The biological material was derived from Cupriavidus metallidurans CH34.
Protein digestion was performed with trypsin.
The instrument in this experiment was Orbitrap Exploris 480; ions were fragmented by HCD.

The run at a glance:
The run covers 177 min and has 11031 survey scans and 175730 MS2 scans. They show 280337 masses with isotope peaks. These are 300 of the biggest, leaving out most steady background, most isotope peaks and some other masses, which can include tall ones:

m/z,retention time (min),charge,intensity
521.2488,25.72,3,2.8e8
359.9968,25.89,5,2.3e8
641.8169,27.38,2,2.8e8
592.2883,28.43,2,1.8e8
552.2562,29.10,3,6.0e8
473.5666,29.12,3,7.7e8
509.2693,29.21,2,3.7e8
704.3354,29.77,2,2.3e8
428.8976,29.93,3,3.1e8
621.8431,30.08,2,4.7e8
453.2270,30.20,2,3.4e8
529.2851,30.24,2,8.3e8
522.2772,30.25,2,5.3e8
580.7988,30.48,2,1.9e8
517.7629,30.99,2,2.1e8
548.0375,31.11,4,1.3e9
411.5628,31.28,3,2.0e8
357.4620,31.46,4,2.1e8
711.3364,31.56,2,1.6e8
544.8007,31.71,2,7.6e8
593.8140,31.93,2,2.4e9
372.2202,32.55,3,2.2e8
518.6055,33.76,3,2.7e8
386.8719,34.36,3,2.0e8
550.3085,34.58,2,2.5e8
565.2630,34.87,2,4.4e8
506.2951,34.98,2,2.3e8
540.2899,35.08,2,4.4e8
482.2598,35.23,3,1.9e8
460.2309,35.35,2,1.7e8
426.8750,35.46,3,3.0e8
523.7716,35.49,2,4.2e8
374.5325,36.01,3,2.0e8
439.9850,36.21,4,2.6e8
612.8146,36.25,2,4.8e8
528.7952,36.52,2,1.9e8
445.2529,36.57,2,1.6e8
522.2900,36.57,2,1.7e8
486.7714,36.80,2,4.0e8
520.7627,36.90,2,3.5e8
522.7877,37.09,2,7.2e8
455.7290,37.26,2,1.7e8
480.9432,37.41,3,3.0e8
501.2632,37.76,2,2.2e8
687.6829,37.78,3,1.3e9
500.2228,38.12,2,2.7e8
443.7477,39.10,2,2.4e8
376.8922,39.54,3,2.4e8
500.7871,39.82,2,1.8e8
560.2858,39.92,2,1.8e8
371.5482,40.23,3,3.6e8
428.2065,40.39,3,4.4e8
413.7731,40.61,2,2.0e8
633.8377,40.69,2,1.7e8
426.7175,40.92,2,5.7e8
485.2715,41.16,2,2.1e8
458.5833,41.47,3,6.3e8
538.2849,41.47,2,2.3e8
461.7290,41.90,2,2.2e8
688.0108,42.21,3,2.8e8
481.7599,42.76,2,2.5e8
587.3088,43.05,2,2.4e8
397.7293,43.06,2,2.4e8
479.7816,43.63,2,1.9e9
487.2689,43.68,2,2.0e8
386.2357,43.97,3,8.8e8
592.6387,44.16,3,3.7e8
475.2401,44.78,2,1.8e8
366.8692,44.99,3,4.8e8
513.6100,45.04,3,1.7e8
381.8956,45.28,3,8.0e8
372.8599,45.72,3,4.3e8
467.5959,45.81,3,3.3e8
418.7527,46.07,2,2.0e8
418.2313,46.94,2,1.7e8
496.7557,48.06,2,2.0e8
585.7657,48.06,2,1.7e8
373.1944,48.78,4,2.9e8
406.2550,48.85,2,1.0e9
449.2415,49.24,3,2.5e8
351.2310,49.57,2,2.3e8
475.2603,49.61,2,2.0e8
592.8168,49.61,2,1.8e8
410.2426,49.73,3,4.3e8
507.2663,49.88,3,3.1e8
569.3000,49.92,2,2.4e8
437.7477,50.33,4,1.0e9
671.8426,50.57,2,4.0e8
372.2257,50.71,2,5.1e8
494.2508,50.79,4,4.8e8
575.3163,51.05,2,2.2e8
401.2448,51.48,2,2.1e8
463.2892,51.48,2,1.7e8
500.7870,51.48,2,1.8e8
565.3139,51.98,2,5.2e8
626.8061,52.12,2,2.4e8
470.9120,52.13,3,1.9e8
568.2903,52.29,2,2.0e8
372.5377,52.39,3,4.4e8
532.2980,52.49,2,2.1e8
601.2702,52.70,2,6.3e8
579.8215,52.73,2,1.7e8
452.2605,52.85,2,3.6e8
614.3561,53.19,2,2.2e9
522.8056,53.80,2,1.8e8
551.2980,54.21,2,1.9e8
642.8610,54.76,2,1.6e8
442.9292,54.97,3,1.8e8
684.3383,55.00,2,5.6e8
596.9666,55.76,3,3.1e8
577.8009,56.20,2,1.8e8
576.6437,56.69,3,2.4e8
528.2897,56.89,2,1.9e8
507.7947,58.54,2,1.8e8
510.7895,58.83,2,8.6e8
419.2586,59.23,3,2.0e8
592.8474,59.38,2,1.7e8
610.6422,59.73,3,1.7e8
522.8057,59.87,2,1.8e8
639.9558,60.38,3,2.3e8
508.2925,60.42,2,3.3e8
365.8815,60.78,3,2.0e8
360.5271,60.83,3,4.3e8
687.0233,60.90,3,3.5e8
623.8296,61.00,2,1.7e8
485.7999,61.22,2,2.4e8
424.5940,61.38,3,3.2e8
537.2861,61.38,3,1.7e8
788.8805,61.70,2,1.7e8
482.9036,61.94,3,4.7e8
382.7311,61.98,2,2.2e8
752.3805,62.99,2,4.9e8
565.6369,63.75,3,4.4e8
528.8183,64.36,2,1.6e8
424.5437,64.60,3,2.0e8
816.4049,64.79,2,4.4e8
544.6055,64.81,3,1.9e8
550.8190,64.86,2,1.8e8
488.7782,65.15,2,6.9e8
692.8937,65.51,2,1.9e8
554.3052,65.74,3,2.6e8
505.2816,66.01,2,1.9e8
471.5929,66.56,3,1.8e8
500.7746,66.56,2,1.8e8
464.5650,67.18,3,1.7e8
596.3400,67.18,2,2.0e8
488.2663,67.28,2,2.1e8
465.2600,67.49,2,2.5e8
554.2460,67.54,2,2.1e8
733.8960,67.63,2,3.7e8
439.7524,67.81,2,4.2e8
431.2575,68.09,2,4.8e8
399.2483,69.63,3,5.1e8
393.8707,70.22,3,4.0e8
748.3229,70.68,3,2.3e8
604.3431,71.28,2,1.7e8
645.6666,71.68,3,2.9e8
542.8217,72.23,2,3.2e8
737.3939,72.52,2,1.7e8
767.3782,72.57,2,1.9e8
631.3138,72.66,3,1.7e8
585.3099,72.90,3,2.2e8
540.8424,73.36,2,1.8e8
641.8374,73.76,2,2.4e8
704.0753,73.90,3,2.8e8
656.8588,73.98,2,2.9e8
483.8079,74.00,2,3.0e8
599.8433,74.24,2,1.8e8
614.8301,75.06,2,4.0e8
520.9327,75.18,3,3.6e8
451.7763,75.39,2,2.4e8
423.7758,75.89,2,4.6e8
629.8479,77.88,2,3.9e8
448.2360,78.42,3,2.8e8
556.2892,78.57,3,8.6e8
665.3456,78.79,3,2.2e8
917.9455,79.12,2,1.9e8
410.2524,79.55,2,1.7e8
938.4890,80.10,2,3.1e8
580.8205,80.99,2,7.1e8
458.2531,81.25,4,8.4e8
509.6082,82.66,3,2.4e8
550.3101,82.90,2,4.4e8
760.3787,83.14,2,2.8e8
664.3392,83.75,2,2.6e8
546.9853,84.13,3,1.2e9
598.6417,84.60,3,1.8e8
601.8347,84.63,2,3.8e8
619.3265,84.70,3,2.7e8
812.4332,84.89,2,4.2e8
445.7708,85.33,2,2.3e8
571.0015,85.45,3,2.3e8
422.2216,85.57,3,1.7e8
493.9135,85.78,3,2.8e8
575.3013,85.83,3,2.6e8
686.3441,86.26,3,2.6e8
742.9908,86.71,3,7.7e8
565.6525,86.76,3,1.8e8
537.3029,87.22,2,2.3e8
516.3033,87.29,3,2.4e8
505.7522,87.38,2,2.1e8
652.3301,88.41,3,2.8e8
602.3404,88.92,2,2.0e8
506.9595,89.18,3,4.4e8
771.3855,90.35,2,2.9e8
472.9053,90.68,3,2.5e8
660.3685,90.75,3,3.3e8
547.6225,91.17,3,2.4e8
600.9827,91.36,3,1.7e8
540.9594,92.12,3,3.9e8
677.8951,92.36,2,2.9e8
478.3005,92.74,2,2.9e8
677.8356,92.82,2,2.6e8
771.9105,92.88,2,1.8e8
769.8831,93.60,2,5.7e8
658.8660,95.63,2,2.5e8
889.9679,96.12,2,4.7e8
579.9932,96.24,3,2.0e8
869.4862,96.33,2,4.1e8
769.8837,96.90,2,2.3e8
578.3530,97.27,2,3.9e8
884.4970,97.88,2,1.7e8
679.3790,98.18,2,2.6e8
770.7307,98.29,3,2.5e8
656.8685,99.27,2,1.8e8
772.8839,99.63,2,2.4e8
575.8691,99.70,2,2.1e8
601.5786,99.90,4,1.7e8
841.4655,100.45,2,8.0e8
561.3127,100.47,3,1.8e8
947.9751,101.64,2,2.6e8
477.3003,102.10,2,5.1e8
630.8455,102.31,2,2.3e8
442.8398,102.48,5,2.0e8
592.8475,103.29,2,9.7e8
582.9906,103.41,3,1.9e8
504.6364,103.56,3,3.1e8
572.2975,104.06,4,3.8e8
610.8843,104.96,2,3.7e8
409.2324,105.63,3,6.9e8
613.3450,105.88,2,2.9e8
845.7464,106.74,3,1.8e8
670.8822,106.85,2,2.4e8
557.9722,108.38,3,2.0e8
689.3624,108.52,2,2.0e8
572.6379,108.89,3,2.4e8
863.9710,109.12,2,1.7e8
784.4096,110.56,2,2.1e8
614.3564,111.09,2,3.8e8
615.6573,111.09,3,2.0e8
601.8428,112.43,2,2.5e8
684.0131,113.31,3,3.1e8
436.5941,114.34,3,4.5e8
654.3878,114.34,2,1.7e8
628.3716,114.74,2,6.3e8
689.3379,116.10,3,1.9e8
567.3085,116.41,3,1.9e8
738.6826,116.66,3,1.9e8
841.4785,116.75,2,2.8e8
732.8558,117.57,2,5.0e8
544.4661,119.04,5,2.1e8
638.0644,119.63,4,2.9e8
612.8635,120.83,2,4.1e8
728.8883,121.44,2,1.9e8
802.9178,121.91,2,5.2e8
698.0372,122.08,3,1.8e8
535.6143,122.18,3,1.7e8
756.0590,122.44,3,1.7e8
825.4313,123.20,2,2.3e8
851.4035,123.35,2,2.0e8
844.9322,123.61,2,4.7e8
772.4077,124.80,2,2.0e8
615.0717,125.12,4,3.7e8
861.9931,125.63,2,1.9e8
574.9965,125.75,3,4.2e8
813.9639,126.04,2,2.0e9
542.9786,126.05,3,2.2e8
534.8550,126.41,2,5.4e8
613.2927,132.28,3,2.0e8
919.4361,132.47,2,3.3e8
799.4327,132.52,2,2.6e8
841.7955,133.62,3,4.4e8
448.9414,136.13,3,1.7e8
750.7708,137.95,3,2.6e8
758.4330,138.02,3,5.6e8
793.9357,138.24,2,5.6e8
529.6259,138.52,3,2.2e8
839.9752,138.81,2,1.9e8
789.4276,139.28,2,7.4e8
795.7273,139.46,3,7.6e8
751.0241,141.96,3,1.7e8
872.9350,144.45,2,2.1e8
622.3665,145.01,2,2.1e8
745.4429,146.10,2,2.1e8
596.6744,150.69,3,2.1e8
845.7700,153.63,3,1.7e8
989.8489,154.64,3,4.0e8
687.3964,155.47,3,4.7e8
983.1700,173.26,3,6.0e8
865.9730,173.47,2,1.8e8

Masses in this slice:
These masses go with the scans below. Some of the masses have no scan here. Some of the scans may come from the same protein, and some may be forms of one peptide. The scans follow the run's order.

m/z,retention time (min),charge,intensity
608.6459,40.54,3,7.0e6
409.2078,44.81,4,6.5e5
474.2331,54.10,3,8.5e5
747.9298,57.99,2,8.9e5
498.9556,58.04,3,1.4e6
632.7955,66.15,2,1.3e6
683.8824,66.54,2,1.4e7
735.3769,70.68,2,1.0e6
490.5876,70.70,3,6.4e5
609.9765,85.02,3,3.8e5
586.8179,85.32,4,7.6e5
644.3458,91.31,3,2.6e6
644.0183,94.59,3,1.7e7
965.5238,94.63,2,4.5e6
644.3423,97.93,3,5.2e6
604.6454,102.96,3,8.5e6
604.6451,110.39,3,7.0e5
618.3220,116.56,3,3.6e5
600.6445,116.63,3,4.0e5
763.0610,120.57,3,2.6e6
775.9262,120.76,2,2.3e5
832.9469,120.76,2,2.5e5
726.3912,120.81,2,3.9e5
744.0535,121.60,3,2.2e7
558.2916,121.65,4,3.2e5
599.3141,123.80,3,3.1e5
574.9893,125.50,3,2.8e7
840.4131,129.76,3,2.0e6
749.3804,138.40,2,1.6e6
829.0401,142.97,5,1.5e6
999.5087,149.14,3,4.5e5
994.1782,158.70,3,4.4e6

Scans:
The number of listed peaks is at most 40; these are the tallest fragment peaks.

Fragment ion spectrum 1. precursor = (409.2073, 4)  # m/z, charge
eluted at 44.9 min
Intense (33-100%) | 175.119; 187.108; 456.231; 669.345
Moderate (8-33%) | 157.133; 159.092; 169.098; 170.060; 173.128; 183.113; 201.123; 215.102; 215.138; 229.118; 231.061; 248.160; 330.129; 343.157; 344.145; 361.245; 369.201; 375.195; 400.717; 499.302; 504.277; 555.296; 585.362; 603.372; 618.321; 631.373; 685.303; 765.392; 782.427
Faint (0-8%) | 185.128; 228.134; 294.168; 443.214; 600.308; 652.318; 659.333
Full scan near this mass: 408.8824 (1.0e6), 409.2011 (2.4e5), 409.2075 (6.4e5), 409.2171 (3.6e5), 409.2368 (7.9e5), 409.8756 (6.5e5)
Fragment ions: 175.119 [y1], 618.321 [y4], 765.392 [y5], 294.168 [b2], 685.303 [b5], 343.157 [b5^2+], 600.308 [y4-H2O]
Peptide: RHEFDLAFEEK[Carbamidomethyl]R
Est. probability: 0.35
Protein: DNA-directed RNA polymerase subunit beta (rpoB, Q1LI20), if the peptide is right

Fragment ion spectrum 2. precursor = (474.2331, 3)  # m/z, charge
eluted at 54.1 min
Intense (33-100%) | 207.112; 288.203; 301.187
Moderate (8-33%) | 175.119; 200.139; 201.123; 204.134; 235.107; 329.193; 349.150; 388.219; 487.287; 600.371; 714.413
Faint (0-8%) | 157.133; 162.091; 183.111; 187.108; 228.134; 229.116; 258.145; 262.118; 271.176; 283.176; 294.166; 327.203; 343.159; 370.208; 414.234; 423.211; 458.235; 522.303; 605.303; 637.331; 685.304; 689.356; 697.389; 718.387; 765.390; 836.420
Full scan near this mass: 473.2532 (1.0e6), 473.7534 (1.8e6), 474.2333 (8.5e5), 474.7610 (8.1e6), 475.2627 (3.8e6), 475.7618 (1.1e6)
Fragment ions: 294.166 [b2], 423.211 [b3], 685.304 [b5], 343.159 [b5^2+], 258.145 [y2-H2O], 605.303 [y5-H2O], 718.387 [y6-H2O]
Peptide: RHEFDLAFEEK
Est. probability: 0.90
Protein: DNA-directed RNA polymerase subunit beta (rpoB, Q1LI20)
Probably mixed in: SFNLVSPGK, 2+, precursor 474.76. Ions: 204.134 [y2], 235.107 [b2], 301.187 [y3], 349.150 [b3], 388.219 [y4], 487.287 [y5], 600.371 [y6], 714.413 [y7]

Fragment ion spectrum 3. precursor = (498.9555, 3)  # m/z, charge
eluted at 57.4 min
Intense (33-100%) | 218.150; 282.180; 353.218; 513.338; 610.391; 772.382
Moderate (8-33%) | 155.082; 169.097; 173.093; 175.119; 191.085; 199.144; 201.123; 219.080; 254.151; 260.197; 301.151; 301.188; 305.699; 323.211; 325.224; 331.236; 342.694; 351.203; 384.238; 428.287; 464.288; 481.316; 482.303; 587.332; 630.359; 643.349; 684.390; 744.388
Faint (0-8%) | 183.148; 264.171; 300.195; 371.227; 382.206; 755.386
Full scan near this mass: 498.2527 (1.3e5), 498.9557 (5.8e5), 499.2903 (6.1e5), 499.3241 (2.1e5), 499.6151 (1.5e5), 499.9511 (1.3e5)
Fragment ions: 260.197 [y2], 513.338 [y5], 610.391 [y6], 305.699 [y6^2+], 772.382 [b7], 325.224 [b3-H2O], 744.388 [a7], 254.151 [int(PGV)], 351.203 [int(PPGV)], 464.288 [int(PPGVI)]
Peptide: KLTQGDELPPGVIK
Est. probability: 0.90
Protein: DNA-directed RNA polymerase subunit beta (rpoB, Q1LI20)

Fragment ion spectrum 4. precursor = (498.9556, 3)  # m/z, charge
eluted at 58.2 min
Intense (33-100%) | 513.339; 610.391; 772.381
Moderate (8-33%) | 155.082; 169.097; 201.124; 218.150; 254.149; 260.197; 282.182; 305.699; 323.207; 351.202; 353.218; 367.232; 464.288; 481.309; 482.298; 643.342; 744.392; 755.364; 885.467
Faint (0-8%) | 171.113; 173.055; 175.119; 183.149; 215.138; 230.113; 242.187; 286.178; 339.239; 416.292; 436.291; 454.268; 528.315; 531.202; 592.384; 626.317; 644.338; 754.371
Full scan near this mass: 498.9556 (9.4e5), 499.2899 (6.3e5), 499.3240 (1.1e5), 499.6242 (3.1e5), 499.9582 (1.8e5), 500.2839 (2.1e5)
The same precursor as scan 3. Recurring here: that scan's b7, y2, y5, y6 and y6^2+.
Fragment ions: 260.197 [y2], 416.292 [y4], 513.339 [y5], 610.391 [y6], 305.699 [y6^2+], 242.187 [b2], 528.315 [b5], 643.342 [b6], 772.381 [b7], 885.467 [b8], 454.268 [b4-NH3], 626.317 [b6-NH3], 754.371 [b7-H2O], 755.364 [b7-NH3], 744.392 [a7], 155.082 [int(PG)], 173.055 [int(GD)], 215.138 [int(LT)], 230.113 [int(TQ)], 254.149 [int(PGV)], 351.202 [int(PPGV)], 367.232 [int(PGVI)], 464.288 [int(PPGVI)]
Peptide: KLTQGDELPPGVIK
Est. probability: 0.99
Protein: DNA-directed RNA polymerase subunit beta (rpoB, Q1LI20)

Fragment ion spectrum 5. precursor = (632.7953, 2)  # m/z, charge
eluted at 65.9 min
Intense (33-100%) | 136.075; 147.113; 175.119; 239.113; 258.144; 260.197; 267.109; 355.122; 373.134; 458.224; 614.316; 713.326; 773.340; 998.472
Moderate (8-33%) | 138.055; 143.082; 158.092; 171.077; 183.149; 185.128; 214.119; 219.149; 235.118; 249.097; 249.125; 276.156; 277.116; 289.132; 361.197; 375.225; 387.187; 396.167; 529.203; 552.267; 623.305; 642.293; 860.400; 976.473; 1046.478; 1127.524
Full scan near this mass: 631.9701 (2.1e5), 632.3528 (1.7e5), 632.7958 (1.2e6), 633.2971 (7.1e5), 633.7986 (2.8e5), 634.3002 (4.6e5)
Fragment ions: 147.113 [y1], 276.156 [y2], 552.267 [y4], 623.305 [y5], 998.472 [y8], 1127.524 [y9], 267.109 [b2], 529.203 [b4], 642.293 [b5], 713.326 [b6], 860.400 [b7], 258.144 [y2-H2O], 387.187 [y3-H2O], 249.097 [b2-H2O], 396.167 [b3-H2O], 239.113 [a2], 185.128 [int(LA)]
Peptide: HEFDLAFEEK
Est. probability: 0.99
Protein: DNA-directed RNA polymerase subunit beta (rpoB, Q1LI20)

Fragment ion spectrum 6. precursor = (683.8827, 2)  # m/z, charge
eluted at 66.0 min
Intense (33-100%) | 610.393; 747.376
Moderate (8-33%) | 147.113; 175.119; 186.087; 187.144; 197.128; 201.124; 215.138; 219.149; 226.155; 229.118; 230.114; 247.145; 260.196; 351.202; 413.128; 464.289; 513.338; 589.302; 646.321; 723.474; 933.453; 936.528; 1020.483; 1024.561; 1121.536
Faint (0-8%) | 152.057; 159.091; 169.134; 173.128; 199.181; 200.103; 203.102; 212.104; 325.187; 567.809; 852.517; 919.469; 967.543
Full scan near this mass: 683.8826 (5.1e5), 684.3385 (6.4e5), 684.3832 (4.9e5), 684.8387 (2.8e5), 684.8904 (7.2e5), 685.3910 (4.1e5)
Against scan 3, this peptide measures about 128.09 Da lighter. Shared peaks include that scan's y2, y5 and y6.
Fragment ions: 147.113 [y1], 260.196 [y2], 513.338 [y5], 610.393 [y6], 723.474 [y7], 852.517 [y8], 967.543 [y9], 1024.561 [y10], 215.138 [b2], 567.809 [y11-H2O^2+], 197.128 [b2-H2O], 325.187 [b3-H2O], 187.144 [a2], 186.087 [int(QG)], 212.104 [int(TQ-H2O)], 230.114 [int(TQ)], 351.202 [int(PPGV)], 464.289 [int(PPGVI)]
Peptide: LTQGDELPPGVIK
Est. probability: 0.99
Protein: DNA-directed RNA polymerase subunit beta (rpoB, Q1LI20)
Probably mixed in: VFTSWTGGGAAASR, 2+, precursor 684.34. Ions: 175.119 [y1], 247.145 [b2], 589.302 [y7], 646.321 [y8], 747.376 [y9], 933.453 [y10], 1020.483 [y11], 1121.536 [y12]

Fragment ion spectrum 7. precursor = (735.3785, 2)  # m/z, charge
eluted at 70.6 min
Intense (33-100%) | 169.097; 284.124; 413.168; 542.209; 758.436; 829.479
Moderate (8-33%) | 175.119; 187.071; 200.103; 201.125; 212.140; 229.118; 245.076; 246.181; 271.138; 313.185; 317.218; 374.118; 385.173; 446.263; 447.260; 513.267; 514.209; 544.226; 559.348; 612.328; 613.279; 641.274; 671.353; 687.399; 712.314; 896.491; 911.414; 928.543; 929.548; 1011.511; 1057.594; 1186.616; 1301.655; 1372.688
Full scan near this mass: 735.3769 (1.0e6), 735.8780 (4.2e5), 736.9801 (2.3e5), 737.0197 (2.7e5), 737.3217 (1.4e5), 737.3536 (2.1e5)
Fragment ions: 246.181 [y2], 317.218 [y3], 446.263 [y4], 559.348 [y5], 687.399 [y6], 758.436 [y7], 829.479 [y8], 928.543 [y9], 1057.594 [y10], 1186.616 [y11], 1301.655 [y12], 1372.688 [y13], 169.097 [b2], 284.124 [b3], 413.168 [b4], 542.209 [b5], 641.274 [b6], 712.314 [b7], 911.414 [b9], 385.173 [a4], 613.279 [a6], 187.071 [int(AD)], 200.103 [int(AQ)], 201.125 [int(EV-CO)], 229.118 [int(EV)], 245.076 [int(DE)], 271.138 [int(AAQ)], 313.185 [int(AQL)], 374.118 [int(DEE)], 929.548 [y9 13C]
Peptide: PADEEVAAQLEAVK
Est. probability: 0.99
Protein: DNA-directed RNA polymerase subunit beta (rpoB, Q1LI20)

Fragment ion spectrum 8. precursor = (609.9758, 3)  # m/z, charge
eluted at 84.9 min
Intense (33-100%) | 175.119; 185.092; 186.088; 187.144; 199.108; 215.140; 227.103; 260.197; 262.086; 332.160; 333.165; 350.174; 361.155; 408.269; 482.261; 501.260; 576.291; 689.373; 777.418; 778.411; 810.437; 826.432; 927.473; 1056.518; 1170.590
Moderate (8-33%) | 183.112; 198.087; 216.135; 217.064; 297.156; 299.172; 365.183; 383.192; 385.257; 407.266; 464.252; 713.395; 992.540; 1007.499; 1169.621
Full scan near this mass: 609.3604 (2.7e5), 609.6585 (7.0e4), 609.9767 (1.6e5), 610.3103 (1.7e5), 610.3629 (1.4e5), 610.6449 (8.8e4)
Fragment ions: 175.119 [y1], 576.291 [y5], 689.373 [y6], 826.432 [y7], 927.473 [y8], 464.252 [y8^2+], 1056.518 [y9], 1169.621 [y10], 262.086 [b2], 361.155 [b3], 501.260 [y4-H2O], 198.087 [b2-CH4SO], 297.156 [b3-CH4SO], 333.165 [a3], 299.172 [int(GQI)]
Peptide: M[Oxidation]NVGQILETHLGW[Oxidation]AAR
Est. probability: 0.70
Protein: DNA-directed RNA polymerase subunit beta (rpoB, Q1LI20), if the peptide is right

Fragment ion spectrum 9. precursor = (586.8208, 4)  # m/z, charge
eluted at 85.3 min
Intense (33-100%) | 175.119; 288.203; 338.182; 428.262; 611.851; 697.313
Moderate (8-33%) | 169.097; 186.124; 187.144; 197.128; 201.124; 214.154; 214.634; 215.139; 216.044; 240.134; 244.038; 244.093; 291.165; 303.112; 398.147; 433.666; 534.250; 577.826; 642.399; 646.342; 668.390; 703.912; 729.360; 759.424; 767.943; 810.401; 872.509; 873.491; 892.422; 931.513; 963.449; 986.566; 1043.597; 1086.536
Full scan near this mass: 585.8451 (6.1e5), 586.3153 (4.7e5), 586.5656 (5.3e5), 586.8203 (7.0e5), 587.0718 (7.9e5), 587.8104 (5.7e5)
Fragment ions: 291.165 [y3], 534.250 [y5], 697.313 [y6], 810.401 [y7], 611.851 [b11^2+], 668.390 [b12^2+], 703.912 [b13^2+], 767.943 [b14^2+], 186.124 [y2-H2O], 759.424 [b14-NH3^2+]
Peptide: ASAK[Carbamidomethyl]AQELRPLLAQIYNESGK
Est. probability: 0.30
Protein: DNA-directed RNA polymerase subunit beta (rpoB, Q1LI20), if the peptide is right

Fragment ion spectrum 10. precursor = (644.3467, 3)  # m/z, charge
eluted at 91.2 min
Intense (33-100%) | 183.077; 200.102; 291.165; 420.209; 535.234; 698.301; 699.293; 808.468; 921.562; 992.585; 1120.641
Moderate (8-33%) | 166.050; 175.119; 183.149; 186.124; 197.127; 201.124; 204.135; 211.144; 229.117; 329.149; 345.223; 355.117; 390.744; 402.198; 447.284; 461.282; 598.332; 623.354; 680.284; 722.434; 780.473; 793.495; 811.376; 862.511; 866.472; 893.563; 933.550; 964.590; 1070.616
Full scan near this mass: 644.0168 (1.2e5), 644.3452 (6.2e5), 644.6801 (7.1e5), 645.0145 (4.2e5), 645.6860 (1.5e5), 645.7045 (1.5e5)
Fragment ions: 204.135 [y2], 291.165 [y3], 420.209 [y4], 535.234 [y5], 698.301 [y6], 811.376 [y7], 866.472 [y15^2+], 200.102 [b2], 329.149 [b3], 598.332 [b5], 808.468 [b7], 921.562 [b8], 461.282 [b8^2+], 992.585 [b9], 1120.641 [b10], 186.124 [y2-H2O], 402.198 [y4-H2O], 680.284 [y6-H2O], 183.077 [b2-NH3], 780.473 [a7], 893.563 [a8], 964.590 [a9], 183.149 [int(PL-CO)], 211.144 [int(PL)]
Peptide: AQELRPLLAQIYN[Deamidated]ESGK
Est. probability: 0.99
Protein: DNA-directed RNA polymerase subunit beta (rpoB, Q1LI20)

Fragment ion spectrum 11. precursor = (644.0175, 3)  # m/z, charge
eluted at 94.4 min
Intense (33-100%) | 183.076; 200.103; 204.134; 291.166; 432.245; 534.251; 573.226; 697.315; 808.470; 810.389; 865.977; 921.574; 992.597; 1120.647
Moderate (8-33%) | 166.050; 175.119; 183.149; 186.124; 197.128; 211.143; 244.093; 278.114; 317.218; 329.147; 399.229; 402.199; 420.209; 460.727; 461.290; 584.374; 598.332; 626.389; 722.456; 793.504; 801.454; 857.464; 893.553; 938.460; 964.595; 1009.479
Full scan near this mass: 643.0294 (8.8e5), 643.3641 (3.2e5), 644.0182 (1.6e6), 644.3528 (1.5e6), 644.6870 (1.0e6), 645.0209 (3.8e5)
Relative to scan 10, this peptide measures about 0.99 Da lighter. Recurring here: that scan's b3, b5, b7, b9, b10, y2, y3 and y4. Moved by the same mass, divided by the ion's charge: that scan's y5 to 534.251, y6 to 697.315, y7 to 810.389, y15^2+ to 865.977.
Fragment ions: 204.134 [y2], 291.166 [y3], 420.209 [y4], 534.251 [y5], 697.315 [y6], 810.389 [y7], 938.460 [y8], 801.454 [y14^2+], 865.977 [y15^2+], 200.103 [b2], 329.147 [b3], 598.332 [b5], 808.470 [b7], 992.597 [b9], 1120.647 [b10], 186.124 [y2-H2O], 402.199 [y4-H2O], 460.727 [y8-H2O^2+], 857.464 [y15-NH3^2+], 183.076 [b2-NH3], 964.595 [a9], 183.149 [int(PL-CO)], 211.143 [int(PL)], 244.093 [int(NE)], 278.114 [int(YN)]
Peptide: AQELRPLLAQIYNESGK
Est. probability: 0.99
Protein: DNA-directed RNA polymerase subunit beta (rpoB, Q1LI20)

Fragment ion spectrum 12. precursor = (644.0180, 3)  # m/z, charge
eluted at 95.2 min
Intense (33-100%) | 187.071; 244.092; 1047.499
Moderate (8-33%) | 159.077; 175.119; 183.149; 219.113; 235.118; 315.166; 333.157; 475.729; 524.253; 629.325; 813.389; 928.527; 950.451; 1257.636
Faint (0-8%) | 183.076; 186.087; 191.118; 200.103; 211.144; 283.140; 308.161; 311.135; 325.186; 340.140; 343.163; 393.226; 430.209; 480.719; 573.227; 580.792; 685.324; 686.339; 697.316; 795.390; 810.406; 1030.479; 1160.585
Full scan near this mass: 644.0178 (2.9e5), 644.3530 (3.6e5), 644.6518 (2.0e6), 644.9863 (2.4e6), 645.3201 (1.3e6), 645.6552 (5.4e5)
The same precursor as scan 11. Recurring here: that scan's b2, y6 and y7.
Fragment ions: 697.316 [y6], 810.406 [y7], 200.103 [b2], 183.076 [b2-NH3], 311.135 [b3-H2O]
Peptide: AQELRPLLAQIYNESGK
Est. probability: 0.60
Protein: DNA-directed RNA polymerase subunit beta (rpoB, Q1LI20), if the peptide is right
Probably mixed in: DAGVFANPLPHQYEFAR, 3+, precursor 644.65. Ions: 175.119 [y1], 187.071 [b2], 244.092 [b3], 343.163 [b4], 393.226 [y3], 813.389 [y6], 950.451 [y7], 1047.499 [y8], 1160.585 [y9], 1257.636 [y10]

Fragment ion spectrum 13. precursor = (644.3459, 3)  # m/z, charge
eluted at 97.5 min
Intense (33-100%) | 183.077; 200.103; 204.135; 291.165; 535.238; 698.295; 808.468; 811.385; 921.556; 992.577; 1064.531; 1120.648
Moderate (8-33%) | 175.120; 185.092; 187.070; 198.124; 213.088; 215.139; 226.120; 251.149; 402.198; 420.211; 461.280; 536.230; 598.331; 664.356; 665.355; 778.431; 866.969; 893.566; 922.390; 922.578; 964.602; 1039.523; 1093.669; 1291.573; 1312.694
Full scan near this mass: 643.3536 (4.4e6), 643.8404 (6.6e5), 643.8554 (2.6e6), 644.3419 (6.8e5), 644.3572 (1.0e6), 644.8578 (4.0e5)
Same precursor as scan 10, but 6 min later. Recurring here: that scan's b8^2+, b10, y2, y3, y4, y5, y6 and y7.
Fragment ions: 204.135 [y2], 291.165 [y3], 420.211 [y4], 535.238 [y5], 698.295 [y6], 811.385 [y7], 200.103 [b2], 598.331 [b5], 808.468 [b7], 921.556 [b8], 461.280 [b8^2+], 1120.648 [b10], 402.198 [y4-H2O], 183.077 [b2-NH3]
Peptide: AQELRPLLAQIYN[Deamidated]ESGK
Est. probability: 0.99
Protein: DNA-directed RNA polymerase subunit beta (rpoB, Q1LI20)

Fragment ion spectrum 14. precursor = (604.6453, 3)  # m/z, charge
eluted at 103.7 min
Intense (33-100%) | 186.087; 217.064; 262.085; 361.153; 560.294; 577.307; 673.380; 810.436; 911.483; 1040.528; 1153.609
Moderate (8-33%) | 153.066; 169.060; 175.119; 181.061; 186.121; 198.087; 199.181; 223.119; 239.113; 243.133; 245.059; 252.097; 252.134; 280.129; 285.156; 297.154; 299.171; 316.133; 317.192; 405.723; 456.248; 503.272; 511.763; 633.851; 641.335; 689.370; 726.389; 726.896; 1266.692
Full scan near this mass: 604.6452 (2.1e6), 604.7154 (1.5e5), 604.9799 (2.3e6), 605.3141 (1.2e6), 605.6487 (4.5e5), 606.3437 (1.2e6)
Fragment ions: 175.119 [y1], 317.192 [y3], 503.272 [y4], 560.294 [y5], 673.380 [y6], 810.436 [y7], 405.723 [y7^2+], 911.483 [y8], 456.248 [y8^2+], 1040.528 [y9], 1153.609 [y10], 577.307 [y10^2+], 1266.692 [y11], 633.851 [y11^2+], 726.389 [y13^2+], 262.085 [b2], 361.153 [b3], 511.763 [y9-H2O^2+], 689.370 [y12-NH3^2+], 198.087 [b2-CH4SO], 245.059 [b2-NH3], 297.154 [b3-CH4SO], 186.087 [int(GQ)], 239.113 [int(TH)], 243.133 [int(LE)], 285.156 [int(VGQ)], 299.171 [int(GQI)], 726.896 [y13^2+ 13C]
Peptide: M[Oxidation]NVGQILETHLGWAAR
Est. probability: 0.99
Protein: DNA-directed RNA polymerase subunit beta (rpoB, Q1LI20)

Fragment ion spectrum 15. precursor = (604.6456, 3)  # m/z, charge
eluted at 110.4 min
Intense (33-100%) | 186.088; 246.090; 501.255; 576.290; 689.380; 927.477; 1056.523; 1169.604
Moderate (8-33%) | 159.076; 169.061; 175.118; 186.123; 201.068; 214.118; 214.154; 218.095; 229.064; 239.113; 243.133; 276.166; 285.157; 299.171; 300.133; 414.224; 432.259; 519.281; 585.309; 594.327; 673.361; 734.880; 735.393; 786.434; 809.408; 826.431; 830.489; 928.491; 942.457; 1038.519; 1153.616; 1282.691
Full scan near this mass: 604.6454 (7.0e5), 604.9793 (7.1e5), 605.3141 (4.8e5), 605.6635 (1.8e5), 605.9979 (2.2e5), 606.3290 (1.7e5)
Fragment ions: 175.118 [y1], 576.290 [y5], 689.380 [y6], 826.431 [y7], 927.477 [y8], 1056.523 [y9], 1169.604 [y10], 585.309 [y10^2+], 1282.691 [y11], 246.090 [b2], 501.255 [y4-H2O], 809.408 [y7-NH3], 1038.519 [y9-H2O], 229.064 [b2-NH3], 218.095 [a2], 186.088 [int(GQ)], 186.123 [int(NV-CO)], 214.118 [int(NV)], 239.113 [int(TH)], 243.133 [int(LE)], 285.157 [int(VGQ)], 299.171 [int(GQI)]
Peptide: MNVGQILETHLGW[Oxidation]AAR
Est. probability: 0.70
Protein: DNA-directed RNA polymerase subunit beta (rpoB, Q1LI20), if the peptide is right

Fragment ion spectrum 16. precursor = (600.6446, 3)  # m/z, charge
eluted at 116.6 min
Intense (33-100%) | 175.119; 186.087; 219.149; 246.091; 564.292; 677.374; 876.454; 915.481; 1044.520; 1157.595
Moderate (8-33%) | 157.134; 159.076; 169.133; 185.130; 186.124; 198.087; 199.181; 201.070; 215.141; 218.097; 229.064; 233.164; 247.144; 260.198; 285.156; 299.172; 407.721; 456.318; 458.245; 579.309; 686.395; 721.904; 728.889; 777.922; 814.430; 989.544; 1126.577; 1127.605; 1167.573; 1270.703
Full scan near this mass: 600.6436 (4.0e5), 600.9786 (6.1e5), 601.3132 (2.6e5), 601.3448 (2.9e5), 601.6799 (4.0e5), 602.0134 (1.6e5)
Fragment ions: 175.119 [y1], 564.292 [y5], 677.374 [y6], 814.430 [y7], 407.721 [y7^2+], 915.481 [y8], 458.245 [y8^2+], 1044.520 [y9], 1157.595 [y10], 579.309 [y10^2+], 1270.703 [y11], 777.922 [y14^2+], 246.091 [b2], 229.064 [b2-NH3], 218.097 [a2], 186.087 [int(GQ)], 285.156 [int(VGQ)], 299.172 [int(GQI)]
Peptide: MNVGQILETHLGW[Trp->Kynurenin]AAR
Est. probability: 0.85
Protein: DNA-directed RNA polymerase subunit beta (rpoB, Q1LI20)

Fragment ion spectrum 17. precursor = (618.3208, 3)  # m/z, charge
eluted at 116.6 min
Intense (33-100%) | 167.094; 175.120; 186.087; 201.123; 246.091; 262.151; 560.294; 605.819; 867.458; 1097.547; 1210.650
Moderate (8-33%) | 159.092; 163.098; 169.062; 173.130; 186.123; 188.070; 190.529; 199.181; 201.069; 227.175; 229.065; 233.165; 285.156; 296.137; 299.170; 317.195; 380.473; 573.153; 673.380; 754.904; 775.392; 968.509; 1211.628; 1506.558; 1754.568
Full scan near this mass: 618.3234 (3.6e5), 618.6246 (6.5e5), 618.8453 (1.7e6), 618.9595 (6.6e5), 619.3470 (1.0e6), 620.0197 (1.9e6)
Relative to scan 14, this peptide measures about 41.03 Da heavier. The peaks in common include that scan's y1, y3, y5 and y6.
Fragment ions: 175.120 [y1], 317.195 [y3], 560.294 [y5], 673.380 [y6], 867.458 [y7], 968.509 [y8], 1097.547 [y9], 1210.650 [y10], 605.819 [y10^2+], 754.904 [y13^2+], 246.091 [b2], 229.065 [b2-NH3], 186.087 [int(GQ)], 199.181 [int(IL-CO)], 227.175 [int(IL)], 285.156 [int(VGQ)], 296.137 [int(TH[Carbamidomethyl])], 299.170 [int(GQI)], 159.092 [imm. W]
Peptide: MNVGQILETH[Carbamidomethyl]LGWAAR
Est. probability: 0.90
Protein: DNA-directed RNA polymerase subunit beta (rpoB, Q1LI20)

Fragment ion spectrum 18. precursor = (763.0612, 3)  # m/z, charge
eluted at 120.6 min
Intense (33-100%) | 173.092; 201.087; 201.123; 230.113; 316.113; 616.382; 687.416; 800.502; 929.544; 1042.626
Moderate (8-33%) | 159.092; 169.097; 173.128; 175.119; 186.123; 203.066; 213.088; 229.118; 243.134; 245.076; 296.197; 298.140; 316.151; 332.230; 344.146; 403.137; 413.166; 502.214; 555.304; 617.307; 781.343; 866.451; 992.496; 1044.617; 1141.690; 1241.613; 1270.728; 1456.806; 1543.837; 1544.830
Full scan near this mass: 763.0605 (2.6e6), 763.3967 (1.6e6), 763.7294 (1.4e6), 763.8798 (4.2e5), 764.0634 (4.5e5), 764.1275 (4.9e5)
Fragment ions: 332.230 [y2], 616.382 [y5], 687.416 [y6], 800.502 [y7], 929.544 [y8], 1042.626 [y9], 1141.690 [y10], 1270.728 [y11], 1456.806 [y13], 1543.837 [y14], 201.087 [b2], 316.113 [b3], 173.092 [a2], 173.128 [int(SL-CO)], 201.123 [int(SL)], 203.066 [int(DS)], 229.118 [int(DL)], 243.134 [int(LE)], 245.076 [int(ED)], 298.140 [int(LDS-H2O)], 316.151 [int(LDS)], 344.146 [int(DLD)], 1544.830 [y14 13C]
Peptide: AEDLDSLSDAEVLELAGNLK[Carbamidomethyl]K
Est. probability: 0.60
Other contenders: AEDLDSLSDAEVLELAGNLKK[Carbamidomethyl] - 0.15
Protein: DNA-directed RNA polymerase subunit beta (rpoB, Q1LI20), if the peptide is right

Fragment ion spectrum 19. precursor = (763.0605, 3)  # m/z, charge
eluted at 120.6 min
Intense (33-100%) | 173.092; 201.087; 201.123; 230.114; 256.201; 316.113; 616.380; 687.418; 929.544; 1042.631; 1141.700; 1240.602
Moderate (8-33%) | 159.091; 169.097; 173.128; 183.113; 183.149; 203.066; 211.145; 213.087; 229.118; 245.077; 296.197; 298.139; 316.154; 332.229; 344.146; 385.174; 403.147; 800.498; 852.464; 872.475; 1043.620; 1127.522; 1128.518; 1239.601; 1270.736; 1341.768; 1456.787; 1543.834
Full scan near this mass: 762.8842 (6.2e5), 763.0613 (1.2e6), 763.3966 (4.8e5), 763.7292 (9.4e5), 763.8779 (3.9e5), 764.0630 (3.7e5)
Fragment ions: 332.229 [y2], 616.380 [y5], 687.418 [y6], 800.498 [y7], 929.544 [y8], 1042.631 [y9], 1141.700 [y10], 1270.736 [y11], 1341.768 [y12], 1456.787 [y13], 1543.834 [y14], 872.475 [y16^2+], 201.087 [b2], 316.113 [b3], 173.092 [a2], 173.128 [int(SL-CO)], 183.113 [int(SL-H2O)], 201.123 [int(SL)], 203.066 [int(DS)], 229.118 [int(DL)], 245.077 [int(ED)], 344.146 [int(DLD)], 403.147 [int(SDAE)]
Peptide: AEDLDSLSDAEVLELAGNLK[Carbamidomethyl]K
Est. probability: 0.70
Other contenders: AEDLDSLSDAEVLELAGNLKK[Carbamidomethyl] - 0.05
Protein: DNA-directed RNA polymerase subunit beta (rpoB, Q1LI20), if the peptide is right

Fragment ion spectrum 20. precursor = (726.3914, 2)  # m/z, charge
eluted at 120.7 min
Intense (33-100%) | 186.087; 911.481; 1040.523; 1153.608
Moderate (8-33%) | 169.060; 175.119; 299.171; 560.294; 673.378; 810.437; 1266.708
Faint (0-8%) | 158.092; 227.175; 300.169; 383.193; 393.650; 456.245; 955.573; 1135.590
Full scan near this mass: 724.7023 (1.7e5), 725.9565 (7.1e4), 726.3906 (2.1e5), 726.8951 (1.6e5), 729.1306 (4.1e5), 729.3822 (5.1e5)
Relative to scan 17, this peptide measures about 401.17 Da lighter. The peaks in common include that scan's y1, y5 and y6.
Fragment ions: 175.119 [y1], 560.294 [y5], 673.378 [y6], 810.437 [y7], 911.481 [y8], 456.245 [y8^2+], 1040.523 [y9], 1153.608 [y10], 186.087 [b2], 299.171 [b3], 1135.590 [b10], 300.169 [y3-NH3], 169.060 [b2-NH3], 158.092 [a2], 227.175 [int(IL)]
Peptide: GQILETHLGWAAR
Est. probability: 0.99
Protein: DNA-directed RNA polymerase subunit beta (rpoB, Q1LI20)

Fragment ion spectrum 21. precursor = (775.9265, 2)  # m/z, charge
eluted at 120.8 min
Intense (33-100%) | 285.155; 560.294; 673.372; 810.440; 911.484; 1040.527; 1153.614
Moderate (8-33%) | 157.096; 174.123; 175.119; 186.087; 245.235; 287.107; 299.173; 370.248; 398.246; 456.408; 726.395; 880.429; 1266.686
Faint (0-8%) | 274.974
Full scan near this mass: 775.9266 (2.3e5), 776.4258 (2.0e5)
Compared with scan 20, this peptide measures about 99.07 Da heavier. Shared peaks include that scan's y1, y5, y6, y7, y8, y9 and y10. Moved by the same mass: that scan's b2 to 285.155 (b3 here), b3 to 398.246 (b4 here).
Fragment ions: 175.119 [y1], 560.294 [y5], 673.372 [y6], 810.440 [y7], 911.484 [y8], 1040.527 [y9], 1153.614 [y10], 1266.686 [y11], 726.395 [y13^2+], 157.096 [b2], 285.155 [b3], 398.246 [b4], 370.248 [a4], 186.087 [int(GQ)], 299.173 [int(GQI)]
Peptide: VGQILETHLGWAAR
Est. probability: 0.99
Protein: DNA-directed RNA polymerase subunit beta (rpoB, Q1LI20)

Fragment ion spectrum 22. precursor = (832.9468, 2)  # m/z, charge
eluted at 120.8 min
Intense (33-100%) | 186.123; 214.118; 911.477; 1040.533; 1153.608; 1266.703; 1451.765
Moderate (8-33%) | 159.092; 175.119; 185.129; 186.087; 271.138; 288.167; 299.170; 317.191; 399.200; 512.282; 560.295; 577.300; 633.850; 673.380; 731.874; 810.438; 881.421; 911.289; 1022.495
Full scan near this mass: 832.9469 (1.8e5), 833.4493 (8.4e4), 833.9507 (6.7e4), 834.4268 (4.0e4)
Compared with scan 21, the neutral mass is about 114.04 Da heavier. The two peak together, so the shorter may have broken off the longer in the ion source. The peaks in common include scan 21's y1, y5, y6, y7, y8, y9, y10 and y11. Moved by the same mass: scan 21's b2 to 271.138 (b3 here), b3 to 399.200 (b4 here), b4 to 512.282 (b5 here).
Fragment ions: 175.119 [y1], 317.191 [y3], 560.295 [y5], 673.380 [y6], 810.438 [y7], 911.477 [y8], 1040.533 [y9], 1153.608 [y10], 577.300 [y10^2+], 1266.703 [y11], 633.850 [y11^2+], 1451.765 [y13], 214.118 [b2], 271.138 [b3], 399.200 [b4], 512.282 [b5], 186.123 [a2], 186.087 [int(GQ)], 299.170 [int(GQI)], 159.092 [imm. W]
Peptide: NVGQILETHLGWAAR
Est. probability: 0.99
Protein: DNA-directed RNA polymerase subunit beta (rpoB, Q1LI20)

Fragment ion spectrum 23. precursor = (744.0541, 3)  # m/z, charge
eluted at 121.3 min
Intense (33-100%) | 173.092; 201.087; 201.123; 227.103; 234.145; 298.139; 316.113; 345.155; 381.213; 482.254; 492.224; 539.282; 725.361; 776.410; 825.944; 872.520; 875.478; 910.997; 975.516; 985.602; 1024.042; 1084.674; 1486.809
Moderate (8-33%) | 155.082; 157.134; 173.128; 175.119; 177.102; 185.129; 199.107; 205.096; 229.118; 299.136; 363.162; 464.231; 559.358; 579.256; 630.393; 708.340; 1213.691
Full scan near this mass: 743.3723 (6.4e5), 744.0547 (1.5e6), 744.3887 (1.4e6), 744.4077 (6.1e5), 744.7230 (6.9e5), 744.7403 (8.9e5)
Fragment ions: 559.358 [y5], 630.393 [y6], 872.520 [y8], 985.602 [y9], 1084.674 [y10], 1486.809 [y14], 201.087 [b2], 316.113 [b3], 173.092 [a2]
Peptide: AEDLDSLSDAEVLELAGNLKK
Est. probability: 0.90
Protein: DNA-directed RNA polymerase subunit beta (rpoB, Q1LI20)

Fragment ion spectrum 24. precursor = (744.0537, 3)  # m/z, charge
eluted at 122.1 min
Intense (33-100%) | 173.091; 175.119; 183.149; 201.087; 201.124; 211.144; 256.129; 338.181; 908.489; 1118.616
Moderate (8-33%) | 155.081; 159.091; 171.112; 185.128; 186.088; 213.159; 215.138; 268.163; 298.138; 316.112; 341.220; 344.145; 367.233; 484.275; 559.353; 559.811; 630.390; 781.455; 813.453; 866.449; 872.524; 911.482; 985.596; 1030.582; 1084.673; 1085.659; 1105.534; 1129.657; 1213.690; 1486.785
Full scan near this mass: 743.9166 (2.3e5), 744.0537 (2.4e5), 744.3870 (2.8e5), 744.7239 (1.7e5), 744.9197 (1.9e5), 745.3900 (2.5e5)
Same precursor as scan 23. Recurring here: scan 23's b2, b3, y5, y6, y8, y9, y10 and y14.
Fragment ions: 559.353 [y5], 630.390 [y6], 872.524 [y8], 985.596 [y9], 1084.673 [y10], 1213.690 [y11], 1486.785 [y14], 201.087 [b2], 316.112 [b3], 173.091 [a2], 344.145 [int(DLD)]
Peptide: AEDLDSLSDAEVLELAGNLKK
Est. probability: 0.90
Protein: DNA-directed RNA polymerase subunit beta (rpoB, Q1LI20)

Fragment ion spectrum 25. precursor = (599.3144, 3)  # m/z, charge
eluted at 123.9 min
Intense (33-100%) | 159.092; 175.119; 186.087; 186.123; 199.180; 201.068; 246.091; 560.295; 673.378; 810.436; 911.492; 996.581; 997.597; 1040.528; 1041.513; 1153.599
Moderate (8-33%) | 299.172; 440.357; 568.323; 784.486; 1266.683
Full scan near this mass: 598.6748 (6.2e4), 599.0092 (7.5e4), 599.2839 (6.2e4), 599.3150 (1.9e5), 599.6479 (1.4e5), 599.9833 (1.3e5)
Relative to scan 17, this peptide measures about 57.02 Da lighter. The peaks in common include that scan's b2, y1, y5 and y6. Shifted by that mass: scan 17's y7 to 810.436, y8 to 911.492, y9 to 1040.528.
Fragment ions: 175.119 [y1], 560.295 [y5], 673.378 [y6], 810.436 [y7], 911.492 [y8], 1040.528 [y9], 246.091 [b2], 186.087 [int(GQ)], 299.172 [int(GQI)], 159.092 [imm. W]
Peptide: MNVGQILETHLGWAAR
Est. probability: 0.99
Protein: DNA-directed RNA polymerase subunit beta (rpoB, Q1LI20)

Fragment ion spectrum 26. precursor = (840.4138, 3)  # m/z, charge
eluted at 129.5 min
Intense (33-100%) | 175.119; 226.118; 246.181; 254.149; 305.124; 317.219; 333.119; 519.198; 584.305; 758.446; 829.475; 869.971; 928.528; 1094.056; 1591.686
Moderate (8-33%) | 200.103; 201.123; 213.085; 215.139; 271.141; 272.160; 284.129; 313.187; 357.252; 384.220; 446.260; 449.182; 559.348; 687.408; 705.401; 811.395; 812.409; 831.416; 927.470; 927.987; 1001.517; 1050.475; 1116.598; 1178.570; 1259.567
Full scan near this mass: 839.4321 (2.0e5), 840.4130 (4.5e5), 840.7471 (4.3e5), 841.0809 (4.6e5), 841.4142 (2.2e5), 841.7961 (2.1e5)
Fragment ions: nothing assigned
Peptide: no peptide assigned

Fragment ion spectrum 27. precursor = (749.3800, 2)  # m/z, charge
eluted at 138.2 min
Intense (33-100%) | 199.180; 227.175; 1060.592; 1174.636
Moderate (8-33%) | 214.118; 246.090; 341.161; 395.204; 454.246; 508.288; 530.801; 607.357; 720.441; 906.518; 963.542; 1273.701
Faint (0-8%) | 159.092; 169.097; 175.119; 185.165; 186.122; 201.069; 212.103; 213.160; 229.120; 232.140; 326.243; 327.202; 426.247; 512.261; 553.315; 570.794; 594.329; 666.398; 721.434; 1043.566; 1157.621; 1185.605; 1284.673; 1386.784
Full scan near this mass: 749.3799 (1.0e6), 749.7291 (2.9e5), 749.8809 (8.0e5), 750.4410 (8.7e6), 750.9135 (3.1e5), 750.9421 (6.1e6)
Fragment ions: 512.261 [y4], 246.090 [b2], 159.092 [imm. W]
Peptide: MNVGQILETHLGW
Est. probability: 0.35
Protein: DNA-directed RNA polymerase subunit beta (rpoB, Q1LI20), if the peptide is right

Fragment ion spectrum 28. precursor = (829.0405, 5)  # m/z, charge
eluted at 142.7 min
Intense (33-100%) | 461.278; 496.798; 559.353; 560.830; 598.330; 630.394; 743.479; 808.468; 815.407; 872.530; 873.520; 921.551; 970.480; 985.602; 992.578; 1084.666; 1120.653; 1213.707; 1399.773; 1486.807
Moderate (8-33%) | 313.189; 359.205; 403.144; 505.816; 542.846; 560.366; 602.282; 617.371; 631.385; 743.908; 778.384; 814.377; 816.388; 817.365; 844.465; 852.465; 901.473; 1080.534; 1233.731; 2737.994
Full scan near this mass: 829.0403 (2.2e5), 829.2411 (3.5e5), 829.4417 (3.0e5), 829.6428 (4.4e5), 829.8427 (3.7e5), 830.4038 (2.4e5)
Relative to scan 23, this peptide measures about 1911.03 Da heavier. Shared peaks include scan 23's y5, y6, y8, y9, y10 and y14.
Fragment ions: 559.353 [y5], 630.394 [y6], 743.479 [y7], 872.530 [y8], 985.602 [y9], 1084.666 [y10], 542.846 [y10^2+], 1213.707 [y11], 1399.773 [y13], 1486.807 [y14], 743.908 [y14^2+], 901.473 [y17^2+], 598.330 [b5], 808.468 [b7], 921.551 [b8], 461.278 [b8^2+], 992.578 [b9], 496.798 [b9^2+], 1120.653 [b10], 560.830 [b10^2+], 1233.731 [b11], 617.371 [b11^2+], 313.189 [int(LAQ)], 403.144 [int(SDAE)]
Peptide: AQELRPLLAQIYNESGKAEDLDSLSDAEVLELAGNLKK
Est. probability: 0.90
Protein: DNA-directed RNA polymerase subunit beta (rpoB, Q1LI20)

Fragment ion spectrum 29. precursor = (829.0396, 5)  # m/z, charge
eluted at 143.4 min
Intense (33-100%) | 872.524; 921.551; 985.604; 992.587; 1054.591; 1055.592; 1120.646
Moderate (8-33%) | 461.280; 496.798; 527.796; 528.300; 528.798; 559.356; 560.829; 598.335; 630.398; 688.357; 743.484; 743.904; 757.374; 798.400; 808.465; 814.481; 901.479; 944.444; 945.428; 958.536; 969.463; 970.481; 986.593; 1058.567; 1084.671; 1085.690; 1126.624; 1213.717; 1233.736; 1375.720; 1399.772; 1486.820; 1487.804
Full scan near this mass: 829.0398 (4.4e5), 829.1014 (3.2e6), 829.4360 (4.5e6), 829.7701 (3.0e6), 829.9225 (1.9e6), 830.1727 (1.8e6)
Same precursor as scan 28. Shared peaks include that scan's y8, y9, y10, y11, y13, y14, y14^2+ and y17^2+.
Fragment ions: 559.356 [y5], 630.398 [y6], 743.484 [y7], 872.524 [y8], 985.604 [y9], 1084.671 [y10], 1213.717 [y11], 1399.772 [y13], 1486.820 [y14], 743.904 [y14^2+], 901.479 [y17^2+], 598.335 [b5], 808.465 [b7], 921.551 [b8], 461.280 [b8^2+], 992.587 [b9], 496.798 [b9^2+], 1120.646 [b10], 560.829 [b10^2+], 1233.736 [b11]
Peptide: AQELRPLLAQIYNESGKAEDLDSLSDAEVLELAGNLKK
Est. probability: 0.90
Protein: DNA-directed RNA polymerase subunit beta (rpoB, Q1LI20)

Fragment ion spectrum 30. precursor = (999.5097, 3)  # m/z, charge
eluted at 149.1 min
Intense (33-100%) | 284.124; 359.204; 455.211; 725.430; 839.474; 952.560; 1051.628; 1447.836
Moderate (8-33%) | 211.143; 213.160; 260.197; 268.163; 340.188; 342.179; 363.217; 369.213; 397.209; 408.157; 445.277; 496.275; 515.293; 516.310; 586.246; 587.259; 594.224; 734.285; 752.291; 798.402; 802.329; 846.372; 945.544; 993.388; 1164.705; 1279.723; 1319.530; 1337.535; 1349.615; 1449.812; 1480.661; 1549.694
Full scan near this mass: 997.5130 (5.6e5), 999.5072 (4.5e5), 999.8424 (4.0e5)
Fragment ions: 359.204 [y3], 515.293 [y5], 725.430 [y7], 363.217 [y7^2+], 839.474 [y8], 952.560 [y9], 1051.628 [y10], 1164.705 [y11], 1279.723 [y12], 1447.836 [y14], 213.160 [b2], 798.402 [b7], 1549.694 [b14], 342.179 [y3-NH3], 211.143 [int(PI)], 284.124 [int(PAD)], 340.188 [int(PIE)], 397.209 [int(PADI)], 408.157 [int(PYM[Oxidation])], 455.211 [int(PIED)], 496.275 [int(PADIV)], 594.224 [int(PYM[Oxidation]AD)]
Peptide: IVPIEDMPYM[Oxidation]ADGTPADIVLNPLGVPSR
Est. probability: 0.80
Other contenders: IVPIEDM[Oxidation]PYMADGTPADIVLNPLGVPSR - 0.10
Protein: DNA-directed RNA polymerase subunit beta (rpoB, Q1LI20)

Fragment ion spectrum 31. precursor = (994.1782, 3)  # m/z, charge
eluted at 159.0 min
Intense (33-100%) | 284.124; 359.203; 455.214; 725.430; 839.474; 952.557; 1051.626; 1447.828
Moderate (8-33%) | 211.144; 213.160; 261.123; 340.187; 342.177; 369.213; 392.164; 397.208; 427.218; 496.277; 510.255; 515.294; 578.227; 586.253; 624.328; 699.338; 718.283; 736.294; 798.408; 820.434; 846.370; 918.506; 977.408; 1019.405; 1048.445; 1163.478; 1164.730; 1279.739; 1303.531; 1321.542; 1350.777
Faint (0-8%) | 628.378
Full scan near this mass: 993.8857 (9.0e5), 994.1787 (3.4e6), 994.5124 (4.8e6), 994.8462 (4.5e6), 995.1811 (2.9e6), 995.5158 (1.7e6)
Fragment ions: 359.203 [y3], 515.294 [y5], 628.378 [y6], 725.430 [y7], 839.474 [y8], 952.557 [y9], 1051.626 [y10], 1279.739 [y12], 1350.777 [y13], 1447.828 [y14], 213.160 [b2], 798.408 [b7], 342.177 [y3-NH3], 211.144 [int(PI)], 261.123 [int(PY)], 284.124 [int(PAD)], 340.187 [int(PIE)], 392.164 [int(MPY)], 397.208 [int(PADI)], 455.214 [int(PIED)], 496.277 [int(PADIV)], 578.227 [int(PYMAD)], 586.253 [int(PIEDM)]
Peptide: IVPIEDMPYMADGTPADIVLNPLGVPSR
Est. probability: 0.90
Protein: DNA-directed RNA polymerase subunit beta (rpoB, Q1LI20)

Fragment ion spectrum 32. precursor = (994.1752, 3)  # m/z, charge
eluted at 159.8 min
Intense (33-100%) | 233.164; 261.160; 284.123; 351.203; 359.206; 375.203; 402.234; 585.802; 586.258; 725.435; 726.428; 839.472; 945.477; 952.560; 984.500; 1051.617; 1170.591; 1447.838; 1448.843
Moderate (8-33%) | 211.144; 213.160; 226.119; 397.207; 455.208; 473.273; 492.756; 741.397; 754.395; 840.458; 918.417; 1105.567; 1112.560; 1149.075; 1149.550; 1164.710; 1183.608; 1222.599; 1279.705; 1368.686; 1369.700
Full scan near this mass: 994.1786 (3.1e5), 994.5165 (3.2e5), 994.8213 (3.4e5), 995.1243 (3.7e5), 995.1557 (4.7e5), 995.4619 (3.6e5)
Same precursor as scan 31. Shared peaks include that scan's b2, y3, y7, y8, y9, y10 and y14.
Fragment ions: 359.206 [y3], 725.435 [y7], 839.472 [y8], 952.560 [y9], 1051.617 [y10], 1164.710 [y11], 1447.838 [y14], 213.160 [b2], 1149.075 [y22-NH3^2+], 284.123 [int(PAD)], 397.207 [int(PADI)], 586.258 [int(PIEDM)], 1448.843 [y14 13C]
Peptide: IVPIEDMPYMADGTPADIVLNPLGVPSR
Est. probability: 0.90
Protein: DNA-directed RNA polymerase subunit beta (rpoB, Q1LI20)
Probably mixed in: TWMC[Carbamidomethyl]LIC[Carbamidomethyl]GWIYDEAAGAPEDGIAPGTK, 3+, precursor 994.79. Ions: 402.234 [y4], 473.273 [y5], 984.500 [y10], 1112.560 [y12]

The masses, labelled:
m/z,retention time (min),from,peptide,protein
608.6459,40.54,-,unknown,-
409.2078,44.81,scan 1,RHEFDLAFEEK[Carbamidomethyl]R (only a guess),"rpoB, if the peptide is right"
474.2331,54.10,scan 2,RHEFDLAFEEK,rpoB
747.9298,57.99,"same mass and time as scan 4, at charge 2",KLTQGDELPPGVIK,rpoB
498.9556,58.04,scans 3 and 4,KLTQGDELPPGVIK,rpoB
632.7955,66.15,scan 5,HEFDLAFEEK,rpoB
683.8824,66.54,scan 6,LTQGDELPPGVIK,rpoB
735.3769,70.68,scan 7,PADEEVAAQLEAVK,rpoB
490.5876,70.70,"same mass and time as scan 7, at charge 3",PADEEVAAQLEAVK,rpoB
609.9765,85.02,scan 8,M[Oxidation]NVGQILETHLGW[Oxidation]AAR (uncertain),"rpoB, if the peptide is right"
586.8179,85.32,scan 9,ASAK[Carbamidomethyl]AQELRPLLAQIYNESGK (only a guess),"rpoB, if the peptide is right"
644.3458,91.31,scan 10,AQELRPLLAQIYN[Deamidated]ESGK,rpoB
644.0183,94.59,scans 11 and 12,AQELRPLLAQIYNESGK,rpoB
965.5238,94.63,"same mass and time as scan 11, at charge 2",AQELRPLLAQIYNESGK,rpoB
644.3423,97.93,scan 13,AQELRPLLAQIYN[Deamidated]ESGK,rpoB
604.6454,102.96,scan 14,M[Oxidation]NVGQILETHLGWAAR,rpoB
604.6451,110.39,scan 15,MNVGQILETHLGW[Oxidation]AAR (uncertain),"rpoB, if the peptide is right"
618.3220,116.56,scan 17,MNVGQILETH[Carbamidomethyl]LGWAAR,rpoB
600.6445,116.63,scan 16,MNVGQILETHLGW[Trp->Kynurenin]AAR,rpoB
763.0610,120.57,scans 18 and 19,AEDLDSLSDAEVLELAGNLK[Carbamidomethyl]K (uncertain),"rpoB, if the peptide is right"
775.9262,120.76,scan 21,VGQILETHLGWAAR,rpoB
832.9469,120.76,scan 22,NVGQILETHLGWAAR,rpoB
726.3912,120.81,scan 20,GQILETHLGWAAR,rpoB
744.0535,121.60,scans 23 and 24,AEDLDSLSDAEVLELAGNLKK,rpoB
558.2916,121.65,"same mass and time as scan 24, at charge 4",AEDLDSLSDAEVLELAGNLKK,rpoB
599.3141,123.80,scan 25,MNVGQILETHLGWAAR,rpoB
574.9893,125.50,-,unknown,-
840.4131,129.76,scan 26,unknown,-
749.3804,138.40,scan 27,MNVGQILETHLGW (only a guess),"rpoB, if the peptide is right"
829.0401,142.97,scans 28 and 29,AQELRPLLAQIYNESGKAEDLDSLSDAEVLELAGNLKK,rpoB
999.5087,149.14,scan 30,IVPIEDMPYM[Oxidation]ADGTPADIVLNPLGVPSR (site uncertain),rpoB
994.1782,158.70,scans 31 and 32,IVPIEDMPYMADGTPADIVLNPLGVPSR,rpoB

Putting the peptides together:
- Scans 2, 3, 4, 5, 6, 7, 10, 11, 13, 14, 16, 17, 20, 21, 22, 23, 24, 25, 28, 29, 30, 31 and 32: 13 peptides of DNA-directed RNA polymerase subunit beta (rpoB, Q1LI20). These scans cover residues 1021-1034, 1041-1051, 1054-1067, 1098-1141 and 1157-1194 of its 1368 residues. Scans 1, 8, 9, 12, 15, 18, 19 and 27 may belong here too.